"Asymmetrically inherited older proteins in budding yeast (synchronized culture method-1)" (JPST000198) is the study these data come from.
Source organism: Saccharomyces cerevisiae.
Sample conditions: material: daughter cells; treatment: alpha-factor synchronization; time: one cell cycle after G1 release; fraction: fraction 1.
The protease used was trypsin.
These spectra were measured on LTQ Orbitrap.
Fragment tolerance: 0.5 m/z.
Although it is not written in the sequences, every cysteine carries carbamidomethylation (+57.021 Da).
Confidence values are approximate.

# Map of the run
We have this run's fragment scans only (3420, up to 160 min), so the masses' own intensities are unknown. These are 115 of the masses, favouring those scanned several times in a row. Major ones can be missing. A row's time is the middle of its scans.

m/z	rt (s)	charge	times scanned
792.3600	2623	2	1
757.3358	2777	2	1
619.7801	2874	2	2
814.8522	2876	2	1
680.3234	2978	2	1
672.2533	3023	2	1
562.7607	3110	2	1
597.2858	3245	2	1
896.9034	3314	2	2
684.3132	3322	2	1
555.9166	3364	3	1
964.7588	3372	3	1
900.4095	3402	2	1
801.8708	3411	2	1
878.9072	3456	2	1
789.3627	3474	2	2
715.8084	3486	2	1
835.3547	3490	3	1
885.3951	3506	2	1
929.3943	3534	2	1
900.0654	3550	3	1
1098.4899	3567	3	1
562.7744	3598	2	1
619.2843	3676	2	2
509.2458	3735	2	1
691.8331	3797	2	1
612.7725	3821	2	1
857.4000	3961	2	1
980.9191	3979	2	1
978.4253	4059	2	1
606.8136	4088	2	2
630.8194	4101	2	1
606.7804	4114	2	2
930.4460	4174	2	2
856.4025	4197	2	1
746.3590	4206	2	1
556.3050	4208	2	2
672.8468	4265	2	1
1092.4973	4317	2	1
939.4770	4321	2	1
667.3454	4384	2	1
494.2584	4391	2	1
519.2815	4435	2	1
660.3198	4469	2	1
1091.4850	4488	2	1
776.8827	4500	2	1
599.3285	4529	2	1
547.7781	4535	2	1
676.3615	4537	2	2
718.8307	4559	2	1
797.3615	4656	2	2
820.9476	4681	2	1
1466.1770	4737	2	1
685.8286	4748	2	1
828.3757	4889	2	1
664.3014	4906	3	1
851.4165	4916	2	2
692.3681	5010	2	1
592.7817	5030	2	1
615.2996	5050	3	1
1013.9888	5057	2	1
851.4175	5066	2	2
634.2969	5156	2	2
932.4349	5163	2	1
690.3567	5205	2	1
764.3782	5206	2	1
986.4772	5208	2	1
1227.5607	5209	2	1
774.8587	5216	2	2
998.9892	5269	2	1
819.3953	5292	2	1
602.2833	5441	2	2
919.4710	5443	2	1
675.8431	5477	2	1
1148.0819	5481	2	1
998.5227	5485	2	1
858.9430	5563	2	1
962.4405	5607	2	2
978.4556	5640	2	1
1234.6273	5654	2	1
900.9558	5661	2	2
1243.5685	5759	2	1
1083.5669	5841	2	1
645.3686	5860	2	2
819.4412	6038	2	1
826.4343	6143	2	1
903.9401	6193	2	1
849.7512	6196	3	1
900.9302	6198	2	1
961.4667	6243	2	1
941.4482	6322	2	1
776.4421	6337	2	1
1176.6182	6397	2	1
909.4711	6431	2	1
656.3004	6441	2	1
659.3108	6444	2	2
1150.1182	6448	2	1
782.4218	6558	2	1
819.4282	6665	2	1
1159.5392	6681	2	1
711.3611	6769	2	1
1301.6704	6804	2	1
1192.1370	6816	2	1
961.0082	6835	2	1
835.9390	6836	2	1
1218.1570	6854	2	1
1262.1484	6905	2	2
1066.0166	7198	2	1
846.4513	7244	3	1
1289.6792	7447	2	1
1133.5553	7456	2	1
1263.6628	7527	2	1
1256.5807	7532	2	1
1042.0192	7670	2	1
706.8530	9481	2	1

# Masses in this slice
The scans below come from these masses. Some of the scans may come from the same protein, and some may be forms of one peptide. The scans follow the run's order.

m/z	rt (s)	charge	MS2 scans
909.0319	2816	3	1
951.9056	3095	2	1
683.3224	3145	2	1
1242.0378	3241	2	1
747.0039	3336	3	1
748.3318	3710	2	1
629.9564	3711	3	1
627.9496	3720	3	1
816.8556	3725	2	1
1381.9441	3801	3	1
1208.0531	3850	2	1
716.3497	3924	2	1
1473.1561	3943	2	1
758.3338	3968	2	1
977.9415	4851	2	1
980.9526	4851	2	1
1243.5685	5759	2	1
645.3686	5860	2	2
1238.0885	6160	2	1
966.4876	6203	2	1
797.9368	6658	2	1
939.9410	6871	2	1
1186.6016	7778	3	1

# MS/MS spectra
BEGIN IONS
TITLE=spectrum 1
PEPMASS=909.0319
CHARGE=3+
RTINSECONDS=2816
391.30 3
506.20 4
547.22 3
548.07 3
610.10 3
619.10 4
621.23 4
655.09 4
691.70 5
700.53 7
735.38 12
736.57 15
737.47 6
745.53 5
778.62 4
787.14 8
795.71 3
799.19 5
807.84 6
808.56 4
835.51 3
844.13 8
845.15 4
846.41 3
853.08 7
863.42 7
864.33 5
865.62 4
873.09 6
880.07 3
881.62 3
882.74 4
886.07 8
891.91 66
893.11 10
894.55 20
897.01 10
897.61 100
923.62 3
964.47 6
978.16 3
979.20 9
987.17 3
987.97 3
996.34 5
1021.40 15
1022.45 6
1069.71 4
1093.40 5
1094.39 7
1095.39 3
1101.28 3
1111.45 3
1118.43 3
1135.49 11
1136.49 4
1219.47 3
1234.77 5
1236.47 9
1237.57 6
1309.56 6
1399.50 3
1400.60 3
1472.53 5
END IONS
Explained peaks:
* 391.30 = y3 +SER
* 506.20 = y4 +D
* 621.23 = y5 +D
* 735.38 = y6 +N
* 863.42 = y7 +Q
* 964.47 = y8 +T
* 1021.40 = y9 +G
* 1135.49 = y10 +N
* 1236.47 = y11 +T
* 1399.50 = y12 +Y
* 700.53 = y12(2+)
* 807.84 = y14(2+) +SQ
* 865.62 = y15(2+) +D
* 1069.71 = y19(2+)
* 1234.77 = y22(2+) +SQD
* 897.61 = b8
* 1111.45 = b10 +VD
* 745.53 = b13(2+) +SQY
* 853.08 = b15(2+) +TN
* 881.62 = b16(2+) +G
* 846.41 = y7-NH3
* 1093.40 = b10-H2O
* 736.57 = b13-H2O(2+)
* 787.14 = b14-H2O(2+)
* 844.13 = b15-H2O(2+)
* 864.33 = y7 M+1
* 1022.45 = y9 M+1
* 1136.49 = y10 M+1
* 1237.57 = y11 M+1
* 1400.60 = y12 M+1
First choice: QESQDHDGVDSQYTNGTQNDDSER (prob. 0.99)
Protein: Cell division control protein 3 (CDC3, P32457)

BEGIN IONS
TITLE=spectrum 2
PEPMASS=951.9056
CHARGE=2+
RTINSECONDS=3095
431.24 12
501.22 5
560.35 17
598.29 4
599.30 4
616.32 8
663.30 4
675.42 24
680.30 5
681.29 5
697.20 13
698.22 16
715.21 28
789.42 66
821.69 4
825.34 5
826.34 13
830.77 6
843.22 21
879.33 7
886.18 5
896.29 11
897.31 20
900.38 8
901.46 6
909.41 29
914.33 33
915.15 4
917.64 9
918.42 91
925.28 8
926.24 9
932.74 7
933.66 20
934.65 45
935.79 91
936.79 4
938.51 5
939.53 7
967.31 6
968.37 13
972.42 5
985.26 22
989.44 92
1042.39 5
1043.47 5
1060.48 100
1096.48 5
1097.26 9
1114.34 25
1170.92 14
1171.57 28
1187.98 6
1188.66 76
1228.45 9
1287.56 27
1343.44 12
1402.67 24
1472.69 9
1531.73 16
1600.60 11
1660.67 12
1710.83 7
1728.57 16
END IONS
Explained peaks:
* 431.24 = y3 +QQR
* 560.35 = y4 +E
* 675.42 = y5 +D
* 789.42 = y6 +N
* 918.42 = y7 +E
* 989.44 = y8 +A
* 1060.48 = y9 +A
* 1188.66 = y10 +Q
* 1287.56 = y11 +V
* 1402.67 = y12 +D
* 1531.73 = y13 +E
* 1660.67 = y14 +E
* 830.77 = y14(2+)
* 501.22 = b4
* 616.32 = b5 +D
* 715.21 = b6 +V
* 843.22 = b7 +Q
* 914.33 = b8 +A
* 985.26 = b9 +A
* 1114.34 = b10 +E
* 1228.45 = b11 +N
* 1343.44 = b12 +D
* 1472.69 = b13 +E
* 1600.60 = b14 +Q
* 1728.57 = b15 +Q
* 900.38 = y7-H2O
* 972.42 = y8-NH3
* 1042.39 = y9-H2O
* 1043.47 = y9-NH3
* 1171.57 = y10-NH3
* 598.29 = b5-H2O
* 697.20 = b6-H2O
* 698.22 = b6-NH3
* 825.34 = b7-H2O
* 826.34 = b7-NH3
* 896.29 = b8-H2O
* 897.31 = b8-NH3
* 967.31 = b9-H2O
* 968.37 = b9-NH3
* 1096.48 = b10-H2O
* 1710.83 = b15-H2O
* 915.15 = b8 M+1
First choice: NQEEDVQAAENDEQQR (prob. 0.99)
Protein: Midasin (MDN1, Q12019)

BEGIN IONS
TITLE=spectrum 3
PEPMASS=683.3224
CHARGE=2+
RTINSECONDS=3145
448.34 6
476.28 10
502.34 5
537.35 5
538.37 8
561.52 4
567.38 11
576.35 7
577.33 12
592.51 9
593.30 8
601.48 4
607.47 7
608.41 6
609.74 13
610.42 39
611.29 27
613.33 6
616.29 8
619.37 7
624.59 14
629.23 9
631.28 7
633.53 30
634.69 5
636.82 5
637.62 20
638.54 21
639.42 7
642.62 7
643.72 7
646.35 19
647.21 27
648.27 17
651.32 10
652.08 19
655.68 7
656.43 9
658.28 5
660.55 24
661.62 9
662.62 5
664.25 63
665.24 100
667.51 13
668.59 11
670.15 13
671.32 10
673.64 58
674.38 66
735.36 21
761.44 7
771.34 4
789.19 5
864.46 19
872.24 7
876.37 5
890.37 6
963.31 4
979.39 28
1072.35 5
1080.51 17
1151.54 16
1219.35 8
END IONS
Explained peaks:
* 476.28 = y4
* 577.33 = y5 +T
* 735.36 = y7 +SA
* 864.46 = y8 +E
* 979.39 = y9 +D
* 1080.51 = y10 +T
* 1151.54 = y11 +A
* 576.35 = y11(2+)
* 502.34 = b5
* 789.19 = b8 +ESA
* 890.37 = b9 +T
* 567.38 = y11-H2O(2+)
* 613.33 = b6-H2O
* 771.34 = b8-H2O
* 674.38 = precursor-H2O(2+)
First choice: VDATDESATSLEK (prob. 0.99)
Protein: Rho-type GTPase-activating protein 2 (RGA2, Q06407)

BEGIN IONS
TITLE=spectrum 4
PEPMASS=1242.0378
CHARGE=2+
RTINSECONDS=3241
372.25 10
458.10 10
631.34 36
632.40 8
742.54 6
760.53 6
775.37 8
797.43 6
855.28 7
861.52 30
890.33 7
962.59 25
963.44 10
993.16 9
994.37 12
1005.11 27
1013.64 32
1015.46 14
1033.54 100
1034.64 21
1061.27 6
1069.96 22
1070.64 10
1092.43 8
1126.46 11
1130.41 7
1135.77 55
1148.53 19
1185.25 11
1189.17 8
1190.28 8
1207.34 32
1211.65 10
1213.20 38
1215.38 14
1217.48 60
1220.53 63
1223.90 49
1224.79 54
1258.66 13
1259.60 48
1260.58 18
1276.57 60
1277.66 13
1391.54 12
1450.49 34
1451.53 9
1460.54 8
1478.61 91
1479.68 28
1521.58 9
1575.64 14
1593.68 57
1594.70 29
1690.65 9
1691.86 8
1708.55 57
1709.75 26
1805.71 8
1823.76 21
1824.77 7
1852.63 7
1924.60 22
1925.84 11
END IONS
Explained peaks:
* 372.25 = y3 +KPK
* 631.34 = y6 +SGD
* 760.53 = y7 +E
* 861.52 = y8 +T
* 962.59 = y9 +T
* 1033.54 = y10 +A
* 1148.53 = y11 +D
* 1276.57 = y12 +Q
* 1391.54 = y13 +D
* 1478.61 = y14 +S
* 1593.68 = y15 +D
* 797.43 = y15(2+)
* 1708.55 = y16 +D
* 855.28 = y16(2+)
* 1823.76 = y17 +D
* 1013.64 = y19(2+) +TT
* 1069.96 = y20(2+) +I
* 1135.77 = y21(2+) +M
* 1185.25 = y22(2+) +V
* 458.10 = b4
* 775.37 = b7 +TTD
* 890.33 = b8 +D
* 1092.43 = b10 +DS
* 1207.34 = b11 +D
* 1450.49 = b13 +QD
* 1521.58 = b14 +A
* 1852.63 = b17 +TTE
* 1015.46 = y10-H2O
* 1130.41 = y11-H2O
* 1258.66 = y12-H2O
* 1460.54 = y14-H2O
* 1575.64 = y15-H2O
* 1690.65 = y16-H2O
* 1805.71 = y17-H2O
* 1126.46 = y21-H2O(2+)
* 963.44 = y9 M+1
* 1034.64 = y10 M+1
* 1277.66 = y12 M+1
* 1451.53 = b13 M+1
* 1479.68 = y14 M+1
* 1594.70 = y15 M+1
* 1709.75 = y16 M+1
First choice: NVMITTDDDSDQDATTESGDKPK (prob. 0.99)
Protein: Pheromone-processing carboxypeptidase KEX1 (KEX1, P09620)

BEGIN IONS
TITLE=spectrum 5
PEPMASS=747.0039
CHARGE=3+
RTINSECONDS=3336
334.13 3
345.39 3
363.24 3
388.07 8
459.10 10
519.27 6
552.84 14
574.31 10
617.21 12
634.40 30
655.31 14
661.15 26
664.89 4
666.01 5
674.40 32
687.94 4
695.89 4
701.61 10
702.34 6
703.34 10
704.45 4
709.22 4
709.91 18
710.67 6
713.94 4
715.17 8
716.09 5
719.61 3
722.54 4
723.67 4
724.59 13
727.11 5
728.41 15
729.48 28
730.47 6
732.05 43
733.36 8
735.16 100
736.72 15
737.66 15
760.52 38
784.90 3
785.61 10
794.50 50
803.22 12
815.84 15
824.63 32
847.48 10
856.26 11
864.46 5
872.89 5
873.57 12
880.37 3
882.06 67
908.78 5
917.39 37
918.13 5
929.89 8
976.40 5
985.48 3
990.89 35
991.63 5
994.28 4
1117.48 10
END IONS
Explained peaks:
* 363.24 = y3 +ESK
* 519.27 = y5 +GV
* 634.40 = y6 +D
* 733.36 = y7 +V
* 847.48 = y8 +N
* 976.40 = y9 +E
* 552.84 = y10(2+) +K
* 674.40 = y12(2+) +NE
* 709.91 = y13(2+) +A
* 760.52 = y14(2+) +T
* 824.63 = y15(2+) +Q
* 882.06 = y16(2+) +D
* 917.39 = y17(2+) +A
* 990.89 = y18(2+) +F
* 661.15 = y18(3+)
* 388.07 = b3-H2O
* 459.10 = b4-H2O
* 574.31 = b5-H2O
* 702.34 = b6-H2O
* 703.34 = b6-NH3
* 1117.48 = b10-H2O
* 794.50 = b14-H2O(2+)
* 929.89 = b17-H2O(2+)
* 617.21 = y11(2+) or y6-NH3
* 803.22 = b7-H2O or b14(2+)
* 704.45 = b6-NH3 M+1
First choice: EEFADQTANEKENVDGVESK (prob. 0.99)
Protein: ISWI chromatin-remodeling complex ATPase ISW1 (ISW1, P38144)

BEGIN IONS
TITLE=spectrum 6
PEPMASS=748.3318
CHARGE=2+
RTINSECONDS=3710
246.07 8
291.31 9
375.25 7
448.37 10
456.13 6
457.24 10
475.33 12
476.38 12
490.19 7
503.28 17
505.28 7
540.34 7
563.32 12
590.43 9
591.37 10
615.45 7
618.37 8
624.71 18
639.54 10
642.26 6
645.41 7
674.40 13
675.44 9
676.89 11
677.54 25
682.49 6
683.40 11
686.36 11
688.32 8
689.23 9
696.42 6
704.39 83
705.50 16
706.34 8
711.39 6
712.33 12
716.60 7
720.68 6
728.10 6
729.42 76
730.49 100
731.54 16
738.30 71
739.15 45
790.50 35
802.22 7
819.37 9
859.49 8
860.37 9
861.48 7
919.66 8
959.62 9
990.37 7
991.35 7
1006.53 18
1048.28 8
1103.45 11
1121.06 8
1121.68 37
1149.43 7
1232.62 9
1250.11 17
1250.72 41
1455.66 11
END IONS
Explained peaks:
* 448.37 = y4
* 563.32 = y5 +D
* 677.54 = y6 +N
* 790.50 = y7 +I
* 919.66 = y8 +E
* 1006.53 = y9 +S
* 1121.68 = y10 +D
* 1250.72 = y11 +E
* 246.07 = b2 +NM
* 375.25 = b3 +E
* 490.19 = b4 +D
* 819.37 = b7 +SEI
* 1048.28 = b9 +ND
* 1149.43 = b10 +T
* 1232.62 = y11-H2O
* 682.49 = y12-H2O(2+)
* 688.32 = b6-H2O
* 689.23 = b6-NH3
* 802.22 = b7-NH3
First choice: NMEDSEINDTLSK (prob. 0.99)
Protein: General transcription and DNA repair factor IIH subunit TFB6 (TFB6, Q08816)

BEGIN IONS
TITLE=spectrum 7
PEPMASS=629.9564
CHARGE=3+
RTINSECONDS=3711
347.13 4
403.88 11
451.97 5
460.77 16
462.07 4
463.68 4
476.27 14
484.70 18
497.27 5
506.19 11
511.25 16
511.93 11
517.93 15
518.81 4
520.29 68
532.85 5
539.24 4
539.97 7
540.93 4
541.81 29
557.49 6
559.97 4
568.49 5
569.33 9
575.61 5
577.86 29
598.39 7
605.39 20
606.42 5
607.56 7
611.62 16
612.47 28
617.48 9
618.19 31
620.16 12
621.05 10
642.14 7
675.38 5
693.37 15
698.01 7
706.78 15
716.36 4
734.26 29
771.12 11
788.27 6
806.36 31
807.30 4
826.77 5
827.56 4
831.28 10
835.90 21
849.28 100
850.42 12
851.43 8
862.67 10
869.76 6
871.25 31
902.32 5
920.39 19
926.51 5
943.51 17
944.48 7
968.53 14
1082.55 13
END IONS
Explained peaks:
* 968.53 = y8
* 484.70 = y8(2+)
* 1082.55 = y9 +N
* 541.81 = y9(2+)
* 598.39 = y10(2+) +I
* 693.37 = b6
* 806.36 = b7 +I
* 403.88 = b7(2+)
* 920.39 = b8 +N
* 460.77 = b8(2+)
* 675.38 = b6-H2O
* 807.30 = b7 M+1
First choice: EHVPDDINLDEEEEAK[Label:13C(6)] (prob. 0.70)
Protein: Mitochondrial distribution and morphology protein 38 (MDM38, Q08179), if the peptide is right

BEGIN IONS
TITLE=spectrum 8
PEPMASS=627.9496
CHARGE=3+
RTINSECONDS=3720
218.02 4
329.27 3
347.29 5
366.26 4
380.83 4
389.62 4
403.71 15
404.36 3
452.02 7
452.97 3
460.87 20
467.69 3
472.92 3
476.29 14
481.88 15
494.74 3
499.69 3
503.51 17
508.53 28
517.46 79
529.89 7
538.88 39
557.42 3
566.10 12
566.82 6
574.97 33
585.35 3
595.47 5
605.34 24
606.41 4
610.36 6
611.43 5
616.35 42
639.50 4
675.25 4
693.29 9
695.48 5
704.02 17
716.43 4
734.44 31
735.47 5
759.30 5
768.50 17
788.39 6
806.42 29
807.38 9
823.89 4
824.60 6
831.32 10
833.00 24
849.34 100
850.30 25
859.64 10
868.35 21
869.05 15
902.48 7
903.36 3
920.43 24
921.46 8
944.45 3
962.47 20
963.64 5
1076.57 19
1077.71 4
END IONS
Explained peaks:
* 347.29 = y3 +EAK
* 476.29 = y4 +E
* 605.34 = y5 +E
* 734.44 = y6 +E
* 849.34 = y7 +D
* 962.47 = y8 +L
* 481.88 = y8(2+)
* 1076.57 = y9 +N
* 538.88 = y9(2+)
* 595.47 = y10(2+) +I
* 366.26 = b3 +EHV
* 693.29 = b6 +PDD
* 806.42 = b7 +I
* 403.71 = b7(2+)
* 920.43 = b8 +N
* 460.87 = b8(2+)
* 517.46 = b9(2+) +L
* 574.97 = b10(2+) +D
* 639.50 = b11(2+) +E
* 704.02 = b12(2+) +E
* 768.50 = b13(2+) +E
* 833.00 = b14(2+) +E
* 329.27 = y3-H2O
* 716.43 = y6-H2O
* 831.32 = y7-H2O
* 944.45 = y8-H2O
* 675.25 = b6-H2O
* 788.39 = b7-H2O
* 902.48 = b8-H2O
* 508.53 = b9-H2O(2+)
* 859.64 = b15-H2O(2+)
* 606.41 = y5 M+1
* 735.47 = y6 M+1
* 807.38 = b7 M+1
* 850.30 = y7 M+1
* 903.36 = b8-H2O M+1
* 921.46 = b8 M+1
* 963.64 = y8 M+1
* 1077.71 = y9 M+1
First choice: EHVPDDINLDEEEEAK (prob. 0.99)
Protein: Mitochondrial distribution and morphology protein 38 (MDM38, Q08179)

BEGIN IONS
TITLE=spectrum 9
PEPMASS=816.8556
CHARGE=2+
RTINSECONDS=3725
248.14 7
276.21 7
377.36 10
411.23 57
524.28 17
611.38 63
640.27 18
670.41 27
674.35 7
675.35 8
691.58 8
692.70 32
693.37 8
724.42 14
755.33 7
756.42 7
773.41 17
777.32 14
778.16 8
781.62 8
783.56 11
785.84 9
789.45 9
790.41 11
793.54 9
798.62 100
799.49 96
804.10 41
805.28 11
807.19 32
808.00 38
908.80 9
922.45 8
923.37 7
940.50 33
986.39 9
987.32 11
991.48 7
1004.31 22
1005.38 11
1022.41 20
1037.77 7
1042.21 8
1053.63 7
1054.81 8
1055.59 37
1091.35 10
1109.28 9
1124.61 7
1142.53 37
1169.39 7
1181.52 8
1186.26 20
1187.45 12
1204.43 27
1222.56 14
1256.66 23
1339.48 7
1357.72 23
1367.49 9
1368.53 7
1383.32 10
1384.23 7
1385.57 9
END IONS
Explained peaks:
* 411.23 = y3 +YTK
* 524.28 = y4 +I
* 611.38 = y5 +S
* 724.42 = y6 +L
* 940.50 = y8 +ES
* 1055.59 = y9 +D
* 1142.53 = y10 +S
* 1256.66 = y11 +N
* 1357.72 = y12 +T
* 276.21 = b2 +CD
* 693.37 = b6
* 1022.41 = b9 +ESL
* 1222.56 = b11 +SI
* 1385.57 = b12 +Y
* 793.54 = y7-H2O
* 922.45 = y8-H2O
* 1124.61 = y10-H2O
* 670.41 = y12-H2O(2+)
* 675.35 = b6-H2O
* 1004.31 = b9-H2O
* 1091.35 = b10-H2O
* 1204.43 = b11-H2O
* 1367.49 = b12-H2O
* 808.00 = precursor-H2O(2+)
First choice: CDTNSDESLSIYTK (prob. 0.99)
Protein: Anthranilate phosphoribosyltransferase (TRP4, P07285)

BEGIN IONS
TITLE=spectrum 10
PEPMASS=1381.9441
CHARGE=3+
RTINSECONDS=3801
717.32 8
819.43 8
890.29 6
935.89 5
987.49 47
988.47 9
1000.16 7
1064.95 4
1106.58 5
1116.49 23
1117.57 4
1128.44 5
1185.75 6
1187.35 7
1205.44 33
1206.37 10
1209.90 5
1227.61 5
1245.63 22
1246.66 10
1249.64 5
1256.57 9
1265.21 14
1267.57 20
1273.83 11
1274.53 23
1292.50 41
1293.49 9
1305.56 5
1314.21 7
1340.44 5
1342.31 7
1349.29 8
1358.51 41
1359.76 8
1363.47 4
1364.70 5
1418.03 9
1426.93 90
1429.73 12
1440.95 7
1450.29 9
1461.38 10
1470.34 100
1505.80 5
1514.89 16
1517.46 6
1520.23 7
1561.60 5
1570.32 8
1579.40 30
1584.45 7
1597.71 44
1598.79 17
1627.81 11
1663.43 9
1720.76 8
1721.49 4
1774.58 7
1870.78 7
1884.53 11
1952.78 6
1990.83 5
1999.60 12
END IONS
Explained peaks:
* 819.43 = y7
* 987.49 = y9 +PA
* 1116.49 = y10 +E
* 1245.63 = y11 +E
* 1429.73 = y13 +AI
* 1597.71 = y15 +PA
* 1000.16 = y19(2+)
* 1185.75 = y22(2+) +NQE
* 1249.64 = y23(2+) +Q
* 1426.93 = y26(2+) +PQE
* 1470.34 = y27(2+) +S
* 1584.45 = y29(2+) +EV
* 1720.76 = y32(2+) +GES
* 890.29 = b8
* 1205.44 = b11 +SEV
* 1292.50 = b12 +S
* 1517.46 = b14 +PQ
* 1774.58 = b16 +EQ
* 1273.83 = b23(2+)
* 1450.29 = b27(2+)
* 1514.89 = b28(2+) +E
* 1579.40 = b29(2+) +E
* 1663.43 = b31(2+) +PA
* 1884.53 = b35(2+)
* 1999.60 = b37(2+) +TE
* 1227.61 = y11-H2O
* 1461.38 = y27-H2O(2+)
* 1187.35 = b11-H2O
* 1265.21 = b23-H2O(2+)
* 1505.80 = b28-H2O(2+)
* 1570.32 = b29-H2O(2+)
* 1358.51 = y12 or b25(2+)
* 1627.81 = b30(2+) or y30(2+)
* 988.47 = y9 M+1
* 1117.57 = y10 M+1
* 1206.37 = b11 M+1
* 1246.66 = y11 M+1
* 1293.49 = b12 M+1
* 1598.79 = y15 M+1
First choice: DDEESKGESEVSPQEQNQEQGSEPAAIEEPASQNITEK (prob. 0.99)
Protein: Protein THO1 (THO1, P40040)

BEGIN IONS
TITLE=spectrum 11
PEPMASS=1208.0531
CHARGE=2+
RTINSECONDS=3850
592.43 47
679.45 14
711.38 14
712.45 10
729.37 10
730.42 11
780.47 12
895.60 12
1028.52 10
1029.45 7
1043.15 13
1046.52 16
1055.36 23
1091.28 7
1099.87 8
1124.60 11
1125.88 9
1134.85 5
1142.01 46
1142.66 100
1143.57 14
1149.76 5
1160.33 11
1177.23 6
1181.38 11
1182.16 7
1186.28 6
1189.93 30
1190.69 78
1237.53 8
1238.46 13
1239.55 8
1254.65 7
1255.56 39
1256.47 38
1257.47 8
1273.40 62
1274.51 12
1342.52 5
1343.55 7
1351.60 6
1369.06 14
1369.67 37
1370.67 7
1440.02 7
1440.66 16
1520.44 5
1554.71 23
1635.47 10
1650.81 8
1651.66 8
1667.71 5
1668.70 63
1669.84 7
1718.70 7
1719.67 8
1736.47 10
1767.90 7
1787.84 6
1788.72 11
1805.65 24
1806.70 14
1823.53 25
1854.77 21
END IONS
Explained peaks:
* 592.43 = y5
* 679.45 = y6 +S
* 780.47 = y7 +T
* 895.60 = y8 +D
* 1055.36 = y9 +C
* 1142.66 = y10 +S
* 1255.56 = y11 +I
* 1369.67 = y12 +N
* 1440.66 = y13 +A
* 1554.71 = y14 +N
* 1668.70 = y15 +N
* 1767.90 = y16 +V
* 1854.77 = y17 +S
* 1043.15 = y19(2+) +TE
* 1099.87 = y20(2+) +N
* 1046.52 = b10
* 1160.33 = b11 +N
* 1273.40 = b12 +I
* 1520.44 = b14 +SC
* 1635.47 = b15 +D
* 1736.47 = b16 +T
* 1823.53 = b17 +S
* 1124.60 = y10-H2O
* 1237.53 = y11-H2O
* 1351.60 = y12-H2O
* 1650.81 = y15-H2O
* 729.37 = b7-H2O
* 730.42 = b7-NH3
* 1028.52 = b10-H2O
* 1342.52 = b13-H2O
* 1343.55 = b13-NH3
* 1718.70 = b16-H2O
* 1805.65 = b17-H2O
* 1143.57 = y10 M+1
* 1256.47 = y11 M+1
* 1274.51 = b12 M+1
* 1370.67 = y12 M+1
* 1669.84 = y15 M+1
First choice: DTNTESVNNANISCDTSPLQTK[Label:13C(6)] (prob. 0.99)
Protein: tRNA (guanosine(18)-2'-O)-methyltransferase (TRM3, Q07527)

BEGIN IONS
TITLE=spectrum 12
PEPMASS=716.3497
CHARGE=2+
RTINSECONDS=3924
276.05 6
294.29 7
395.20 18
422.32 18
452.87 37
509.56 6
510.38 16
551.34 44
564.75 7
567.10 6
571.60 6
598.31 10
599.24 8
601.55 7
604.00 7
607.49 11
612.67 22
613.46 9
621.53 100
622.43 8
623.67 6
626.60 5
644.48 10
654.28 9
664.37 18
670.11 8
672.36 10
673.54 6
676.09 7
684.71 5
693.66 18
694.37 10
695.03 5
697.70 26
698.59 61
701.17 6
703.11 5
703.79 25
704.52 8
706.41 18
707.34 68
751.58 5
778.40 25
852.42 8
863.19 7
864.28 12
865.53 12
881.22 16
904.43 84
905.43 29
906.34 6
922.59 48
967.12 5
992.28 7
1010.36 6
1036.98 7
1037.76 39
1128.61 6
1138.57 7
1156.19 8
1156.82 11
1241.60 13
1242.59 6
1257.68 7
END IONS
Explained peaks:
* 551.34 = y4
* 664.37 = y5 +I
* 865.53 = y7 +NS
* 1138.57 = y10 +SSV
* 294.29 = b3 +GHV
* 1257.68 = b12
* 276.05 = b3-H2O
* 707.34 = precursor-H2O(2+)
First choice: GHVSSVNSIDFNR (prob. 0.45)
Protein: Maintenance of telomere capping protein 5 (MTC5, Q03897), if the peptide is right

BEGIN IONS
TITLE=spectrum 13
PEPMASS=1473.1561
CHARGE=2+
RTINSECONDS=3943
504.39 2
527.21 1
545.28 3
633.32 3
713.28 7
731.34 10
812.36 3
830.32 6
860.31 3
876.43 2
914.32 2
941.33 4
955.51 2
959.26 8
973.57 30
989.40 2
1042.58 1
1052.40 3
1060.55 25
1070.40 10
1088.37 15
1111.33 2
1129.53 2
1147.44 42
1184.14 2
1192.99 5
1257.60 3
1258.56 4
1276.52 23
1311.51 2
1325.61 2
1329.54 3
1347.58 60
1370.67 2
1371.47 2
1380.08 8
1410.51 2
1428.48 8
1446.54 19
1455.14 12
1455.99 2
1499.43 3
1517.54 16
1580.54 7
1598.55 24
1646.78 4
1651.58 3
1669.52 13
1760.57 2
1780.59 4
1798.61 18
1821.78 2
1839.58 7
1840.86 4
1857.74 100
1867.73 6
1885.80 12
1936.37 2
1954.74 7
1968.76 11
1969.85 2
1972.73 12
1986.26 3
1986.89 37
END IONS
Explained peaks:
* 633.32 = y6
* 973.57 = y9 +PNE
* 1060.55 = y10 +S
* 1147.44 = y11 +S
* 1276.52 = y12 +E
* 1347.58 = y13 +A
* 1446.54 = y14 +V
* 1517.54 = y15 +A
* 1646.78 = y16 +E
* 1857.74 = y18 +PN
* 1986.89 = y19 +E
* 1192.99 = y23(2+)
* 1257.60 = y24(2+) +E
* 1380.08 = y27(2+) +SSA
* 731.34 = b8
* 830.32 = b9 +V
* 959.26 = b10 +E
* 1088.37 = b11 +E
* 1428.48 = b14 +PNE
* 1598.55 = b16 +AV
* 1669.52 = b17 +A
* 1798.61 = b18 +E
* 1885.80 = b19 +S
* 1972.73 = b20 +S
* 955.51 = y9-H2O
* 1129.53 = y11-H2O
* 1258.56 = y12-H2O
* 1329.54 = y13-H2O
* 1839.58 = y18-H2O
* 1840.86 = y18-NH3
* 1968.76 = y19-H2O
* 713.28 = b8-H2O
* 812.36 = b9-H2O
* 941.33 = b10-H2O
* 1070.40 = b11-H2O
* 1410.51 = b14-H2O
* 1580.54 = b16-H2O
* 1651.58 = b17-H2O
* 1780.59 = b18-H2O
* 1867.73 = b19-H2O
* 1954.74 = b20-H2O
First choice: ADSSAEAVVEEPNEAVAESSPNEEATGQK (prob. 0.99)
Protein: Chitin biosynthesis protein CHS5 (CHS5, Q12114)

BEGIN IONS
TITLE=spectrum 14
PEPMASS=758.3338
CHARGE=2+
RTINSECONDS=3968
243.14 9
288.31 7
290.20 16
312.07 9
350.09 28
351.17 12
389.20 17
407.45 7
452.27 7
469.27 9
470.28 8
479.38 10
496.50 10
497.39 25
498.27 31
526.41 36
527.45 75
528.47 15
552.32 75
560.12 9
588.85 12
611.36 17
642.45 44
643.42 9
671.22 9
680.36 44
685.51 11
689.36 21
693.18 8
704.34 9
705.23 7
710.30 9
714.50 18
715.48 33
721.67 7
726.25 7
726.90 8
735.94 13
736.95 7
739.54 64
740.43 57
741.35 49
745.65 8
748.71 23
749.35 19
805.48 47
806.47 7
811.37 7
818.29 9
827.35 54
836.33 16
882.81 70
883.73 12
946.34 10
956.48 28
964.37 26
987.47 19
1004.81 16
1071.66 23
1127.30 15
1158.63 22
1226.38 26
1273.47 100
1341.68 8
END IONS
Explained peaks:
* 290.20 = y2 +DR
* 389.20 = y3 +V
* 552.32 = y4 +Y
* 680.36 = y5 +Q
* 827.35 = y6 +F
* 956.48 = y7 +E
* 1071.66 = y8 +D
* 1158.63 = y9 +S
* 1273.47 = y10 +D
* 243.14 = b2 +IE
* 560.12 = b5 +DSD
* 689.36 = b6 +E
* 836.33 = b7 +F
* 964.37 = b8 +Q
* 1127.30 = b9 +Y
* 1226.38 = b10 +V
* 1341.68 = b11 +D
* 671.22 = b6-H2O
* 818.29 = b7-H2O
* 946.34 = b8-H2O
* 749.35 = precursor-H2O(2+)
First choice: IEDSDEFQYVDR (prob. 0.99)
Protein: tRNA-specific adenosine deaminase 1 (TAD1, P53065)

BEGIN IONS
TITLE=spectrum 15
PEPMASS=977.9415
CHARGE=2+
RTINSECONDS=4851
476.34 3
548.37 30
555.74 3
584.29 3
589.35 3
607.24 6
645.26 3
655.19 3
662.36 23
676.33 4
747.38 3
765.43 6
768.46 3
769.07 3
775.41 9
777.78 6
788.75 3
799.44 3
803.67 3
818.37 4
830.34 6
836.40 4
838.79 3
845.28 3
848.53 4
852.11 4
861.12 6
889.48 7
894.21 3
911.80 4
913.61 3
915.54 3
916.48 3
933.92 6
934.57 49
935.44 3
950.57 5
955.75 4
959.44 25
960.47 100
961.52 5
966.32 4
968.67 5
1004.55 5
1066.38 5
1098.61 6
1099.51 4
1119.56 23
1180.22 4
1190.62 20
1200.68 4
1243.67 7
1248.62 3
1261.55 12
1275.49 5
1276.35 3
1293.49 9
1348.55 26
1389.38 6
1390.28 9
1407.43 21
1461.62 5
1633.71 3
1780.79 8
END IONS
Explained peaks:
* 548.37 = y4
* 662.36 = y5 +N
* 775.41 = y6 +L
* 889.48 = y7 +N
* 1004.55 = y8 +D
* 1119.56 = y9 +D
* 1190.62 = y10 +A
* 1261.55 = y11 +A
* 1348.55 = y12 +S
* 1461.62 = y13 +I
* 861.12 = y16(2+) +SGD
* 607.24 = b6
* 765.43 = b8 +SA
* 836.40 = b9 +A
* 1066.38 = b11 +DD
* 1293.49 = b13 +NL
* 1407.43 = b14 +N
* 1780.79 = b17 +PFE
* 645.26 = y5-NH3
* 1243.67 = y11-H2O
* 589.35 = b6-H2O
* 676.33 = b7-H2O
* 747.38 = b8-H2O
* 818.37 = b9-H2O
* 1275.49 = b13-H2O
* 1276.35 = b13-H2O M+1
First choice: AYSGDISAADDNLNPFER (prob. 0.99)
Protein: Altered inheritance of mitochondria protein 3 (AIM3, P38266)

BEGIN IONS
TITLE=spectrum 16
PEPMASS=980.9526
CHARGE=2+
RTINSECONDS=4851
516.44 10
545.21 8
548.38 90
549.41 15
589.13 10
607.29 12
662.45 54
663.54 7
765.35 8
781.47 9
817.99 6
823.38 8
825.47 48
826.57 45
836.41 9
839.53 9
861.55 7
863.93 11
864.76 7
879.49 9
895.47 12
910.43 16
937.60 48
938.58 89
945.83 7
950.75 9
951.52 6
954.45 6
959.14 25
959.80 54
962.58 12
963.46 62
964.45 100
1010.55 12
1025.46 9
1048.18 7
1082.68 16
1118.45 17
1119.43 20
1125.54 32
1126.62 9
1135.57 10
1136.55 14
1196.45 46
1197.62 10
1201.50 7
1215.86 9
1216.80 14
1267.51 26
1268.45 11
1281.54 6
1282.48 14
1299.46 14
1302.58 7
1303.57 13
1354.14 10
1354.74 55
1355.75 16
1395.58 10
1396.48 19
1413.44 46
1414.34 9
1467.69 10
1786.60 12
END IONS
Compared with scan 15, the neutral mass is about 6.02 Da heavier. The peaks in common include that scan's b6, b8 and b9. Moved by the same mass: that scan's y6 to 781.47, y7 to 895.47, y8 to 1010.55, y9 to 1125.54, y10 to 1196.45.
Explained peaks:
* 781.47 = y6
* 895.47 = y7 +N
* 1010.55 = y8 +D
* 1125.54 = y9 +D
* 1196.45 = y10 +A
* 1267.51 = y11 +A
* 1354.74 = y12 +S
* 1467.69 = y13 +I
* 863.93 = y16(2+) +SGD
* 945.83 = y17(2+) +Y
* 607.29 = b6
* 765.35 = b8 +SA
* 836.41 = b9 +A
* 589.13 = b6-H2O
* 1048.18 = b11-H2O
* 1126.62 = y9 M+1
* 1197.62 = y10 M+1
* 1268.45 = y11 M+1
* 1355.75 = y12 M+1
First choice: AYSGDISAADDNLNPFER[Label:13C(6)] (prob. 0.99)
Protein: Altered inheritance of mitochondria protein 3 (AIM3, P38266)

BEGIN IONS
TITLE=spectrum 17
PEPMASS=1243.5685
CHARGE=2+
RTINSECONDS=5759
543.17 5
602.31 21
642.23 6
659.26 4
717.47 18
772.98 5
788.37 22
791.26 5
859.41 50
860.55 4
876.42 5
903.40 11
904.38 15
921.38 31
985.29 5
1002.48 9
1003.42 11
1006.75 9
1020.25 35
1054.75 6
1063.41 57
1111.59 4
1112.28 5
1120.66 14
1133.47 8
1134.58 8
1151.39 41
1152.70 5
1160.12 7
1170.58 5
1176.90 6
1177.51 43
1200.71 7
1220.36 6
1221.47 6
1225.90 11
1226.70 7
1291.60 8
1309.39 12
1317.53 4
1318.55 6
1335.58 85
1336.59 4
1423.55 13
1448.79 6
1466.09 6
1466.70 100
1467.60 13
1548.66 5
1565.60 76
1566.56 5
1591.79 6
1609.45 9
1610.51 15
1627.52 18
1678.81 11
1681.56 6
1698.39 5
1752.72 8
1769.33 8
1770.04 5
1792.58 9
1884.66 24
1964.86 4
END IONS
Explained peaks:
* 602.31 = y6
* 717.47 = y7 +D
* 788.37 = y8 +A
* 859.41 = y9 +A
* 1063.41 = y11 +GF
* 1177.51 = y12 +N
* 1335.58 = y14 +SA
* 1466.70 = y15 +M
* 1565.60 = y16 +V
* 1678.81 = y17 +I
* 1792.58 = y18 +N
* 1964.86 = y20 +GD
* 1120.66 = y22(2+) +DC
* 921.38 = b8
* 1020.25 = b9 +V
* 1151.39 = b10 +M
* 1309.39 = b12 +SA
* 1423.55 = b13 +N
* 1627.52 = b15 +GF
* 1884.66 = b18 +AAD
* 1317.53 = y14-H2O
* 1318.55 = y14-NH3
* 659.26 = y14-H2O(2+)
* 1448.79 = y15-H2O
* 1548.66 = y16-NH3
* 1111.59 = y22-H2O(2+)
* 791.26 = b7-NH3
* 903.40 = b8-H2O
* 904.38 = b8-NH3
* 1002.48 = b9-H2O
* 1003.42 = b9-NH3
* 1133.47 = b10-H2O
* 1220.36 = b11-H2O
* 1221.47 = b11-NH3
* 1291.60 = b12-H2O
* 1609.45 = b15-H2O
* 1610.51 = b15-NH3
* 1681.56 = b16-NH3
* 1752.72 = b17-NH3
* 860.55 = y9 M+1
* 1336.59 = y14 M+1
* 1467.60 = y15 M+1
* 1566.56 = y16 M+1
First choice: VFDCGDNIVMSANGFAADGDALVK (prob. 0.99)
Protein: Proteasome subunit beta type-6 (PRE7, P23724)

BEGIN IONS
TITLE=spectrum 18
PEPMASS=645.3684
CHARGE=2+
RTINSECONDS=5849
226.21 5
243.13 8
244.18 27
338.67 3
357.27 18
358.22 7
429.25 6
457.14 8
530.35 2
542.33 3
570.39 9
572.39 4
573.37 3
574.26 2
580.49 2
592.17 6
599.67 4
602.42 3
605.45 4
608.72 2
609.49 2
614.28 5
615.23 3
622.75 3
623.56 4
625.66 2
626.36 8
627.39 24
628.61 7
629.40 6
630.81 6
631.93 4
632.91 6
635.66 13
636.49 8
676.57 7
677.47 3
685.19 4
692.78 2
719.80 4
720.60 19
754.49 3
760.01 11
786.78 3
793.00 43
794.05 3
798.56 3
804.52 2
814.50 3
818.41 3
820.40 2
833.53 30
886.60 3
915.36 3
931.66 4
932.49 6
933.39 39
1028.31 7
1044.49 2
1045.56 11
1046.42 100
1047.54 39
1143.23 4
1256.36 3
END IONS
Explained peaks: none
First choice: no confident match

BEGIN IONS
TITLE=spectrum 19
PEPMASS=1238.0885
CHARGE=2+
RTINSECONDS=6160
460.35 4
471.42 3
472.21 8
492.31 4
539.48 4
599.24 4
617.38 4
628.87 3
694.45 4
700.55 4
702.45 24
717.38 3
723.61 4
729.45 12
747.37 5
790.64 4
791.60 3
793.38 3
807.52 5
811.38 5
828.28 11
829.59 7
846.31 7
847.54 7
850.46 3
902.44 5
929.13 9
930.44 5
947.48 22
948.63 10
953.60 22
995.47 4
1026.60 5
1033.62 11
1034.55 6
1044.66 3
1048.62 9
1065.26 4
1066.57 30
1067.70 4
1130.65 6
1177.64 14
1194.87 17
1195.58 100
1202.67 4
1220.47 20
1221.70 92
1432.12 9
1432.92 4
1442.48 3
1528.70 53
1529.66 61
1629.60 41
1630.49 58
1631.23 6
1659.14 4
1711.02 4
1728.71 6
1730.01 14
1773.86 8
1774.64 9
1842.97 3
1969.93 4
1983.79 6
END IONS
Explained peaks:
* 492.31 = y3 +WMR
* 702.45 = y5 +PI
* 1033.62 = y8 +TDD
* 1528.70 = y13
* 1629.60 = y14 +T
* 1969.93 = y17 +QIV
* 1194.87 = y21(2+)
* 747.37 = b7
* 846.31 = b8 +V
* 947.48 = b9 +T
* 1044.66 = b10 +P
* 1773.86 = b17
* 1711.02 = y15-H2O
* 617.38 = b6-NH3
* 729.45 = b7-H2O
* 828.28 = b8-H2O
* 829.59 = b8-NH3
* 930.44 = b9-NH3
* 1026.60 = b10-H2O
* 1202.67 = a12
* 1842.97 = a18
* 948.63 = b9 M+1
* 1034.55 = y8 M+1
* 1529.66 = y13 M+1
First choice: SESDSQIVTPGELVTDDPIWMR (prob. 0.90)
Protein: Exosome complex component RRP4 (RRP4, P38792)

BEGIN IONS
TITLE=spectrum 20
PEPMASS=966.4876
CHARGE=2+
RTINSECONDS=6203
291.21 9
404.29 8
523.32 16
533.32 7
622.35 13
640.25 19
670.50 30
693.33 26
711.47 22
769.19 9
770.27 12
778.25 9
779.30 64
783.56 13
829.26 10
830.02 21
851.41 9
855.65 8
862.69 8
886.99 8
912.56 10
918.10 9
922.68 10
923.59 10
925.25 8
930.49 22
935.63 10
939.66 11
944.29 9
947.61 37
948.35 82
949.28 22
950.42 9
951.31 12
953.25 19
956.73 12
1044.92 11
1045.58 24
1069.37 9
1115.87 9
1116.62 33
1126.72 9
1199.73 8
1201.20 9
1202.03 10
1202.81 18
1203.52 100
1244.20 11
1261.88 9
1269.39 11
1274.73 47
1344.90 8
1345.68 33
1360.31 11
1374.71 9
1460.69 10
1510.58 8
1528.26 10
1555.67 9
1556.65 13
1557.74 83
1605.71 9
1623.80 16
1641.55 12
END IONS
Explained peaks:
* 523.32 = y5
* 670.50 = y6 +F
* 783.56 = y7 +I
* 930.49 = y8 +F
* 1045.58 = y9 +D
* 1116.62 = y10 +A
* 1203.52 = y11 +S
* 1274.73 = y12 +A
* 1345.68 = y13 +A
* 1460.69 = y14 +D
* 1557.74 = y15 +P
* 779.30 = y15(2+)
* 830.02 = y16(2+) +T
* 912.56 = y8-H2O
* 640.25 = b7-H2O
First choice: EGSTPDAASADFIFLIGSK[Label:13C(6)] (prob. 0.99)
Protein: Importin beta SMX1 (SXM1, Q04175)

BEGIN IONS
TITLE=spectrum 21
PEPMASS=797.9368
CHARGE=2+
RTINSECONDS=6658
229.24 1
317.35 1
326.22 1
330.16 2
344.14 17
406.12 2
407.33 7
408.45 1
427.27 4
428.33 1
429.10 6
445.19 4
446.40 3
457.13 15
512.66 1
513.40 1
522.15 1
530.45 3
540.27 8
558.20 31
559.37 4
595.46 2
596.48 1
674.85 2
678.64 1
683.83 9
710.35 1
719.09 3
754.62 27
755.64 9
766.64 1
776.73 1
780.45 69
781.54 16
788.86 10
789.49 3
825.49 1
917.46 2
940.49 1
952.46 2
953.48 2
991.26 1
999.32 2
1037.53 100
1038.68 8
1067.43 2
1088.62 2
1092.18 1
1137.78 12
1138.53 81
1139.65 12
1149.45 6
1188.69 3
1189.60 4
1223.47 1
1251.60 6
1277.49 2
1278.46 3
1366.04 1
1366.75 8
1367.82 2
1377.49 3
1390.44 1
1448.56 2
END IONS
Explained peaks:
* 1037.53 = y9
* 1138.53 = y10 +T
* 1251.60 = y11 +I
* 1366.75 = y12 +D
* 683.83 = y12(2+)
* 344.14 = b3 +DID
* 457.13 = b4 +I
* 558.20 = b5 +T
* 540.27 = b5-H2O
* 429.10 = a4
* 788.86 = precursor-H2O(2+)
* 559.37 = b5 M+1
* 1038.68 = y9 M+1
* 1139.65 = y10 M+1
* 1367.82 = y12 M+1
First choice: DIDITPDFLIEVAK[Label:13C(6)] (prob. 0.99)
Protein: tRNA (guanosine(18)-2'-O)-methyltransferase (TRM3, Q07527)

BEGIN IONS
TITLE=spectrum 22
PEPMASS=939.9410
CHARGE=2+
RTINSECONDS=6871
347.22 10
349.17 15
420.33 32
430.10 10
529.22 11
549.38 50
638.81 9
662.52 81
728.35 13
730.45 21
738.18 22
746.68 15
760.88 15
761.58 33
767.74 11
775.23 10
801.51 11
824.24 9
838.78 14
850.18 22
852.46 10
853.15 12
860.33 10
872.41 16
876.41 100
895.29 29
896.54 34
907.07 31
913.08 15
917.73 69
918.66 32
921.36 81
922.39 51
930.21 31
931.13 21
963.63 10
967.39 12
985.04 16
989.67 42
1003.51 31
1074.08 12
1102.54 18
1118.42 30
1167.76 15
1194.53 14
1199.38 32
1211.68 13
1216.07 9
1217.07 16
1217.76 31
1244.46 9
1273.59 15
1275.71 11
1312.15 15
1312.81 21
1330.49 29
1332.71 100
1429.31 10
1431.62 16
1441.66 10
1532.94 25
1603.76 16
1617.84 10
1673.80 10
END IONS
Explained peaks:
* 349.17 = y3 +SSR
* 420.33 = y4 +A
* 549.38 = y5 +E
* 662.52 = y6 +L
* 761.58 = y7 +V
* 876.41 = y8 +D
* 989.67 = y9 +I
* 1102.54 = y10 +L
* 1217.76 = y11 +D
* 1332.71 = y12 +D
* 1532.94 = y14 +TV
* 1603.76 = y15 +A
* 860.33 = y16(2+) +D
* 347.22 = b3 +CDA
* 1003.51 = b9
* 1118.42 = b10 +D
* 1617.84 = b15
* 529.22 = b5-H2O
* 872.41 = b8-H2O
* 1312.81 = b12-H2O
* 1441.66 = b13-H2O
* 430.10 = b4-H2O or y8-H2O(2+)
First choice: CDATVDDLIDVLEASSR (prob. 0.99)
Protein: Ribosome-interacting GTPase 1 (RBG1, P39729)

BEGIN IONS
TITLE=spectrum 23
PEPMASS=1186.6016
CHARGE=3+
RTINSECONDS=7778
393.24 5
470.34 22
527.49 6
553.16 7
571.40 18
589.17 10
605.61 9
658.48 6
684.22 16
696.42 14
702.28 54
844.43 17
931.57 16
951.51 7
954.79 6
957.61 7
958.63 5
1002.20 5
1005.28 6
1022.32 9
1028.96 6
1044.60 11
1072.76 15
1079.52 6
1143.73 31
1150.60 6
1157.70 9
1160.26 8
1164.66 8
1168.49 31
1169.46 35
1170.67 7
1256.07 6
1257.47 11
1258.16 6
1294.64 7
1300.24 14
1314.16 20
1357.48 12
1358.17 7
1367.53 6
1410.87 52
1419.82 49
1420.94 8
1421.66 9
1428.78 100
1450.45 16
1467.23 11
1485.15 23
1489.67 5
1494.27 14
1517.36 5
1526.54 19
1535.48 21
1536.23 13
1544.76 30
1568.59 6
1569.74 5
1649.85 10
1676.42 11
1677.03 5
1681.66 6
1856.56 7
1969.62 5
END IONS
Explained peaks:
* 470.34 = y4
* 571.40 = y5 +T
* 658.48 = y6 +S
* 844.43 = y8 +GE
* 931.57 = y9 +S
* 1044.60 = y10 +L
* 1489.67 = y14
* 1300.24 = y25(2+)
* 1428.78 = y27(2+) +PC
* 589.17 = b6
* 702.28 = b7 +I
* 1526.54 = b14
* 1257.47 = b24(2+)
* 1314.16 = b25(2+) +L
* 1450.45 = b28(2+) +SGE
* 1494.27 = b29(2+) +S
* 1544.76 = b30(2+) +T
* 1649.85 = b32(2+) +PL
* 1157.70 = y11-H2O
* 1419.82 = y27-H2O(2+)
* 684.22 = b7-H2O
* 1169.46 = b11-H2O
* 1357.48 = b26(2+) or y13-H2O
* 1485.15 = y28(2+) or b29-H2O(2+)
* 1536.23 = b30-H2O(2+) or b30-NH3(2+)
First choice: TAEESAIPCDLILLDGSAIVNEAMLSGESTPLLK (prob. 0.90)
Protein: Endoplasmic reticulum transmembrane helix translocase (SPF1, P39986)

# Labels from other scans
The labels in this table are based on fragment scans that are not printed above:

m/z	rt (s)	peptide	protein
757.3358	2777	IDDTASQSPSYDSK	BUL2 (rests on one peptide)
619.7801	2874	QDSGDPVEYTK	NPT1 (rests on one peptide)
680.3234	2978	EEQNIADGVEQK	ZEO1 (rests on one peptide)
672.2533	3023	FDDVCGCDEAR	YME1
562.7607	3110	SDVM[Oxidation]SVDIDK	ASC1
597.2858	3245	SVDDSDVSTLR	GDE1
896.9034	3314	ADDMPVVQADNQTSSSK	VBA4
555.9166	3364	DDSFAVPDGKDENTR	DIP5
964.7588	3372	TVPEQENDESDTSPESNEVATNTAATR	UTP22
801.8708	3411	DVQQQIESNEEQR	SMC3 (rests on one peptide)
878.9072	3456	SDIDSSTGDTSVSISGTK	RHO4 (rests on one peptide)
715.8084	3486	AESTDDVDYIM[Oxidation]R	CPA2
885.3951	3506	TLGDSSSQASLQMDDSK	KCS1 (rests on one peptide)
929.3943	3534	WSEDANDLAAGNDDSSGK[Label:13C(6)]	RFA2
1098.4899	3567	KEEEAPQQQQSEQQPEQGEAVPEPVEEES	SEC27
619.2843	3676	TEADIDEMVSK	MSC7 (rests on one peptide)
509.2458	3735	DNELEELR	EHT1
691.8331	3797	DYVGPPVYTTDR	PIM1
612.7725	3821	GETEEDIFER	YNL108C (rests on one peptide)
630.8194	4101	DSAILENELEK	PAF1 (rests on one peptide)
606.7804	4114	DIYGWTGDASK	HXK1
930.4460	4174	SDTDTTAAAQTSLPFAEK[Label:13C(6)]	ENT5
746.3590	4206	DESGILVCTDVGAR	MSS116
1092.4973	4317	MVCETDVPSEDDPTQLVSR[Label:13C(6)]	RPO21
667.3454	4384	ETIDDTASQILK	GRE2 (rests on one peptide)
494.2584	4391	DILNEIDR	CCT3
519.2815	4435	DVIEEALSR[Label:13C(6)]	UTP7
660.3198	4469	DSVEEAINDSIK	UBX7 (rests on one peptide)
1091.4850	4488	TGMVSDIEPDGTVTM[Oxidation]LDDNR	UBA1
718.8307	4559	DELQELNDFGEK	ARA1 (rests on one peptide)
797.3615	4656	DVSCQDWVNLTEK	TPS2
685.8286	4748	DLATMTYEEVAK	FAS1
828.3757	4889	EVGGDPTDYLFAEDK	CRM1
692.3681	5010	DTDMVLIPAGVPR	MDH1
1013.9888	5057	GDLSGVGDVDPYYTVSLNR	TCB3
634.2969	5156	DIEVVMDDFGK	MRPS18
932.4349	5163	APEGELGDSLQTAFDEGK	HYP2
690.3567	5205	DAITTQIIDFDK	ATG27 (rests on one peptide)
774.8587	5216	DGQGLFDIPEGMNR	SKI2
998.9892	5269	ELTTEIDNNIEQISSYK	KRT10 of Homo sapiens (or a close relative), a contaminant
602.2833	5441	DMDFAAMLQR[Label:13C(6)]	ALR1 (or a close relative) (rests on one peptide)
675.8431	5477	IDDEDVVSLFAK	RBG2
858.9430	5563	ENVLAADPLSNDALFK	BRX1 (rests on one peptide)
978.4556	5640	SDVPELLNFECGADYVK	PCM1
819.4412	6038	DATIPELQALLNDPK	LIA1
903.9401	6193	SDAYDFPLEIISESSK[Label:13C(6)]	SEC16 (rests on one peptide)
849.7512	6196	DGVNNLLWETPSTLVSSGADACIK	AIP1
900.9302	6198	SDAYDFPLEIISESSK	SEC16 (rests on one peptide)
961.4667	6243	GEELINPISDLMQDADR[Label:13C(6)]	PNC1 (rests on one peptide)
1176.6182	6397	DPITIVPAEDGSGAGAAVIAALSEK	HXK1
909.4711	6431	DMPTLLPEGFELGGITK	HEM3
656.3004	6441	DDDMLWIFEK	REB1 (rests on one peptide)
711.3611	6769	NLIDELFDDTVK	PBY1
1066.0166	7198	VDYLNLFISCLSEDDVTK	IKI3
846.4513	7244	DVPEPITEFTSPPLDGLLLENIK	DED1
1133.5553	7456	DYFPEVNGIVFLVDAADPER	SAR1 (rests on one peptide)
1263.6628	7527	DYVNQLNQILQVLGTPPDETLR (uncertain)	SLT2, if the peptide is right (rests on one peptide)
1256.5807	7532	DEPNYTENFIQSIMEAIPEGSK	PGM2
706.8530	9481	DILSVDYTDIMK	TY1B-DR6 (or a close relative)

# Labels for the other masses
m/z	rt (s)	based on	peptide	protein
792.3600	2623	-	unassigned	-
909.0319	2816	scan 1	QESQDHDGVDSQYTNGTQNDDSER	CDC3
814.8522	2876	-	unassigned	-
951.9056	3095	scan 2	NQEEDVQAAENDEQQR	MDN1
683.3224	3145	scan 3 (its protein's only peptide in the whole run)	VDATDESATSLEK	RGA2 (rests on one peptide)
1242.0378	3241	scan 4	NVMITTDDDSDQDATTESGDKPK	KEX1
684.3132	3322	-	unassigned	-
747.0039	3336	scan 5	EEFADQTANEKENVDGVESK	ISW1
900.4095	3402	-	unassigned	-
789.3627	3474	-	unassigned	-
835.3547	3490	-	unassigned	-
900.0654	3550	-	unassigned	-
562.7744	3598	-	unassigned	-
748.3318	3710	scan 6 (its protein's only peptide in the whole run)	NMEDSEINDTLSK	TFB6 (rests on one peptide)
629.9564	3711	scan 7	EHVPDDINLDEEEEAK[Label:13C(6)] (uncertain)	MDM38, if the peptide is right
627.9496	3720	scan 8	EHVPDDINLDEEEEAK	MDM38
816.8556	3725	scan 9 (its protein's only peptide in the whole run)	CDTNSDESLSIYTK	TRP4 (rests on one peptide)
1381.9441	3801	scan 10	DDEESKGESEVSPQEQNQEQGSEPAAIEEPASQNITEK	THO1
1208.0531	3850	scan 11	DTNTESVNNANISCDTSPLQTK[Label:13C(6)]	TRM3
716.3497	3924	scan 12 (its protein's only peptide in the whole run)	GHVSSVNSIDFNR (only a guess)	MTC5, if the peptide is right (rests on one peptide)
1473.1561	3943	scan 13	ADSSAEAVVEEPNEAVAESSPNEEATGQK	CHS5
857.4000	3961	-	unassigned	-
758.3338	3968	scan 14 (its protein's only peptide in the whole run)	IEDSDEFQYVDR	TAD1 (rests on one peptide)
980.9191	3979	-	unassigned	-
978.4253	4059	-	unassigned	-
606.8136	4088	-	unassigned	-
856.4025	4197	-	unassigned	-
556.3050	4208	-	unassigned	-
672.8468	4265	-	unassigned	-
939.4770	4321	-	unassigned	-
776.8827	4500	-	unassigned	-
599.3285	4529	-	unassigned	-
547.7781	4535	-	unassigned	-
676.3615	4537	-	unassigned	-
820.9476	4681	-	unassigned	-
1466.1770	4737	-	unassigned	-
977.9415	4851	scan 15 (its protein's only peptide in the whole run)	AYSGDISAADDNLNPFER	AIM3 (rests on one peptide)
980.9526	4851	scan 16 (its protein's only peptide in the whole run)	AYSGDISAADDNLNPFER[Label:13C(6)]	AIM3 (rests on one peptide)
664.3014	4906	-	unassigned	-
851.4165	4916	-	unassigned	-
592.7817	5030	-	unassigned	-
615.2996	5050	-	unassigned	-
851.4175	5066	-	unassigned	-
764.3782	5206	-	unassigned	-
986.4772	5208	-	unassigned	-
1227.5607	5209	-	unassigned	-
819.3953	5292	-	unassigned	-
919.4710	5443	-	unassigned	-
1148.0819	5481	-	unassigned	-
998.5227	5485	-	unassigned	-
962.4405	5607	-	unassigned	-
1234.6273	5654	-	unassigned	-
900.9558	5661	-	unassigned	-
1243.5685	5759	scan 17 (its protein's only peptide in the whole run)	VFDCGDNIVMSANGFAADGDALVK	PRE7 (rests on one peptide)
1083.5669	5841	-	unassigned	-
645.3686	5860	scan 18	unassigned	-
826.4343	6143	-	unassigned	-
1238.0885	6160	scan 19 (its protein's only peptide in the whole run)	SESDSQIVTPGELVTDDPIWMR	RRP4 (rests on one peptide)
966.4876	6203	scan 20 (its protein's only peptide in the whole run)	EGSTPDAASADFIFLIGSK[Label:13C(6)]	SXM1 (rests on one peptide)
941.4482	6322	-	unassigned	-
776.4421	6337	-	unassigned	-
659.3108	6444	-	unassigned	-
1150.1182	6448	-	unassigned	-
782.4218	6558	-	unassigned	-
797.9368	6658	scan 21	DIDITPDFLIEVAK[Label:13C(6)]	TRM3
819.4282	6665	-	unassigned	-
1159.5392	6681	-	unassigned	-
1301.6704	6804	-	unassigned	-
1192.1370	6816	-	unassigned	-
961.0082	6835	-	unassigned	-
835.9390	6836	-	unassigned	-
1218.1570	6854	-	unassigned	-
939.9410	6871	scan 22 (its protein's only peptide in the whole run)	CDATVDDLIDVLEASSR	RBG1 (rests on one peptide)
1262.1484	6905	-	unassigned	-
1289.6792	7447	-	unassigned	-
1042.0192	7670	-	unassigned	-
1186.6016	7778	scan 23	TAEESAIPCDLILLDGSAIVNEAMLSGESTPLLK	SPF1

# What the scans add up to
- Scans 11 and 21: 2 peptides of tRNA (guanosine(18)-2'-O)-methyltransferase (TRM3, Q07527). These scans cover residues 599-612 and 1241-1262 of its 1436 residues.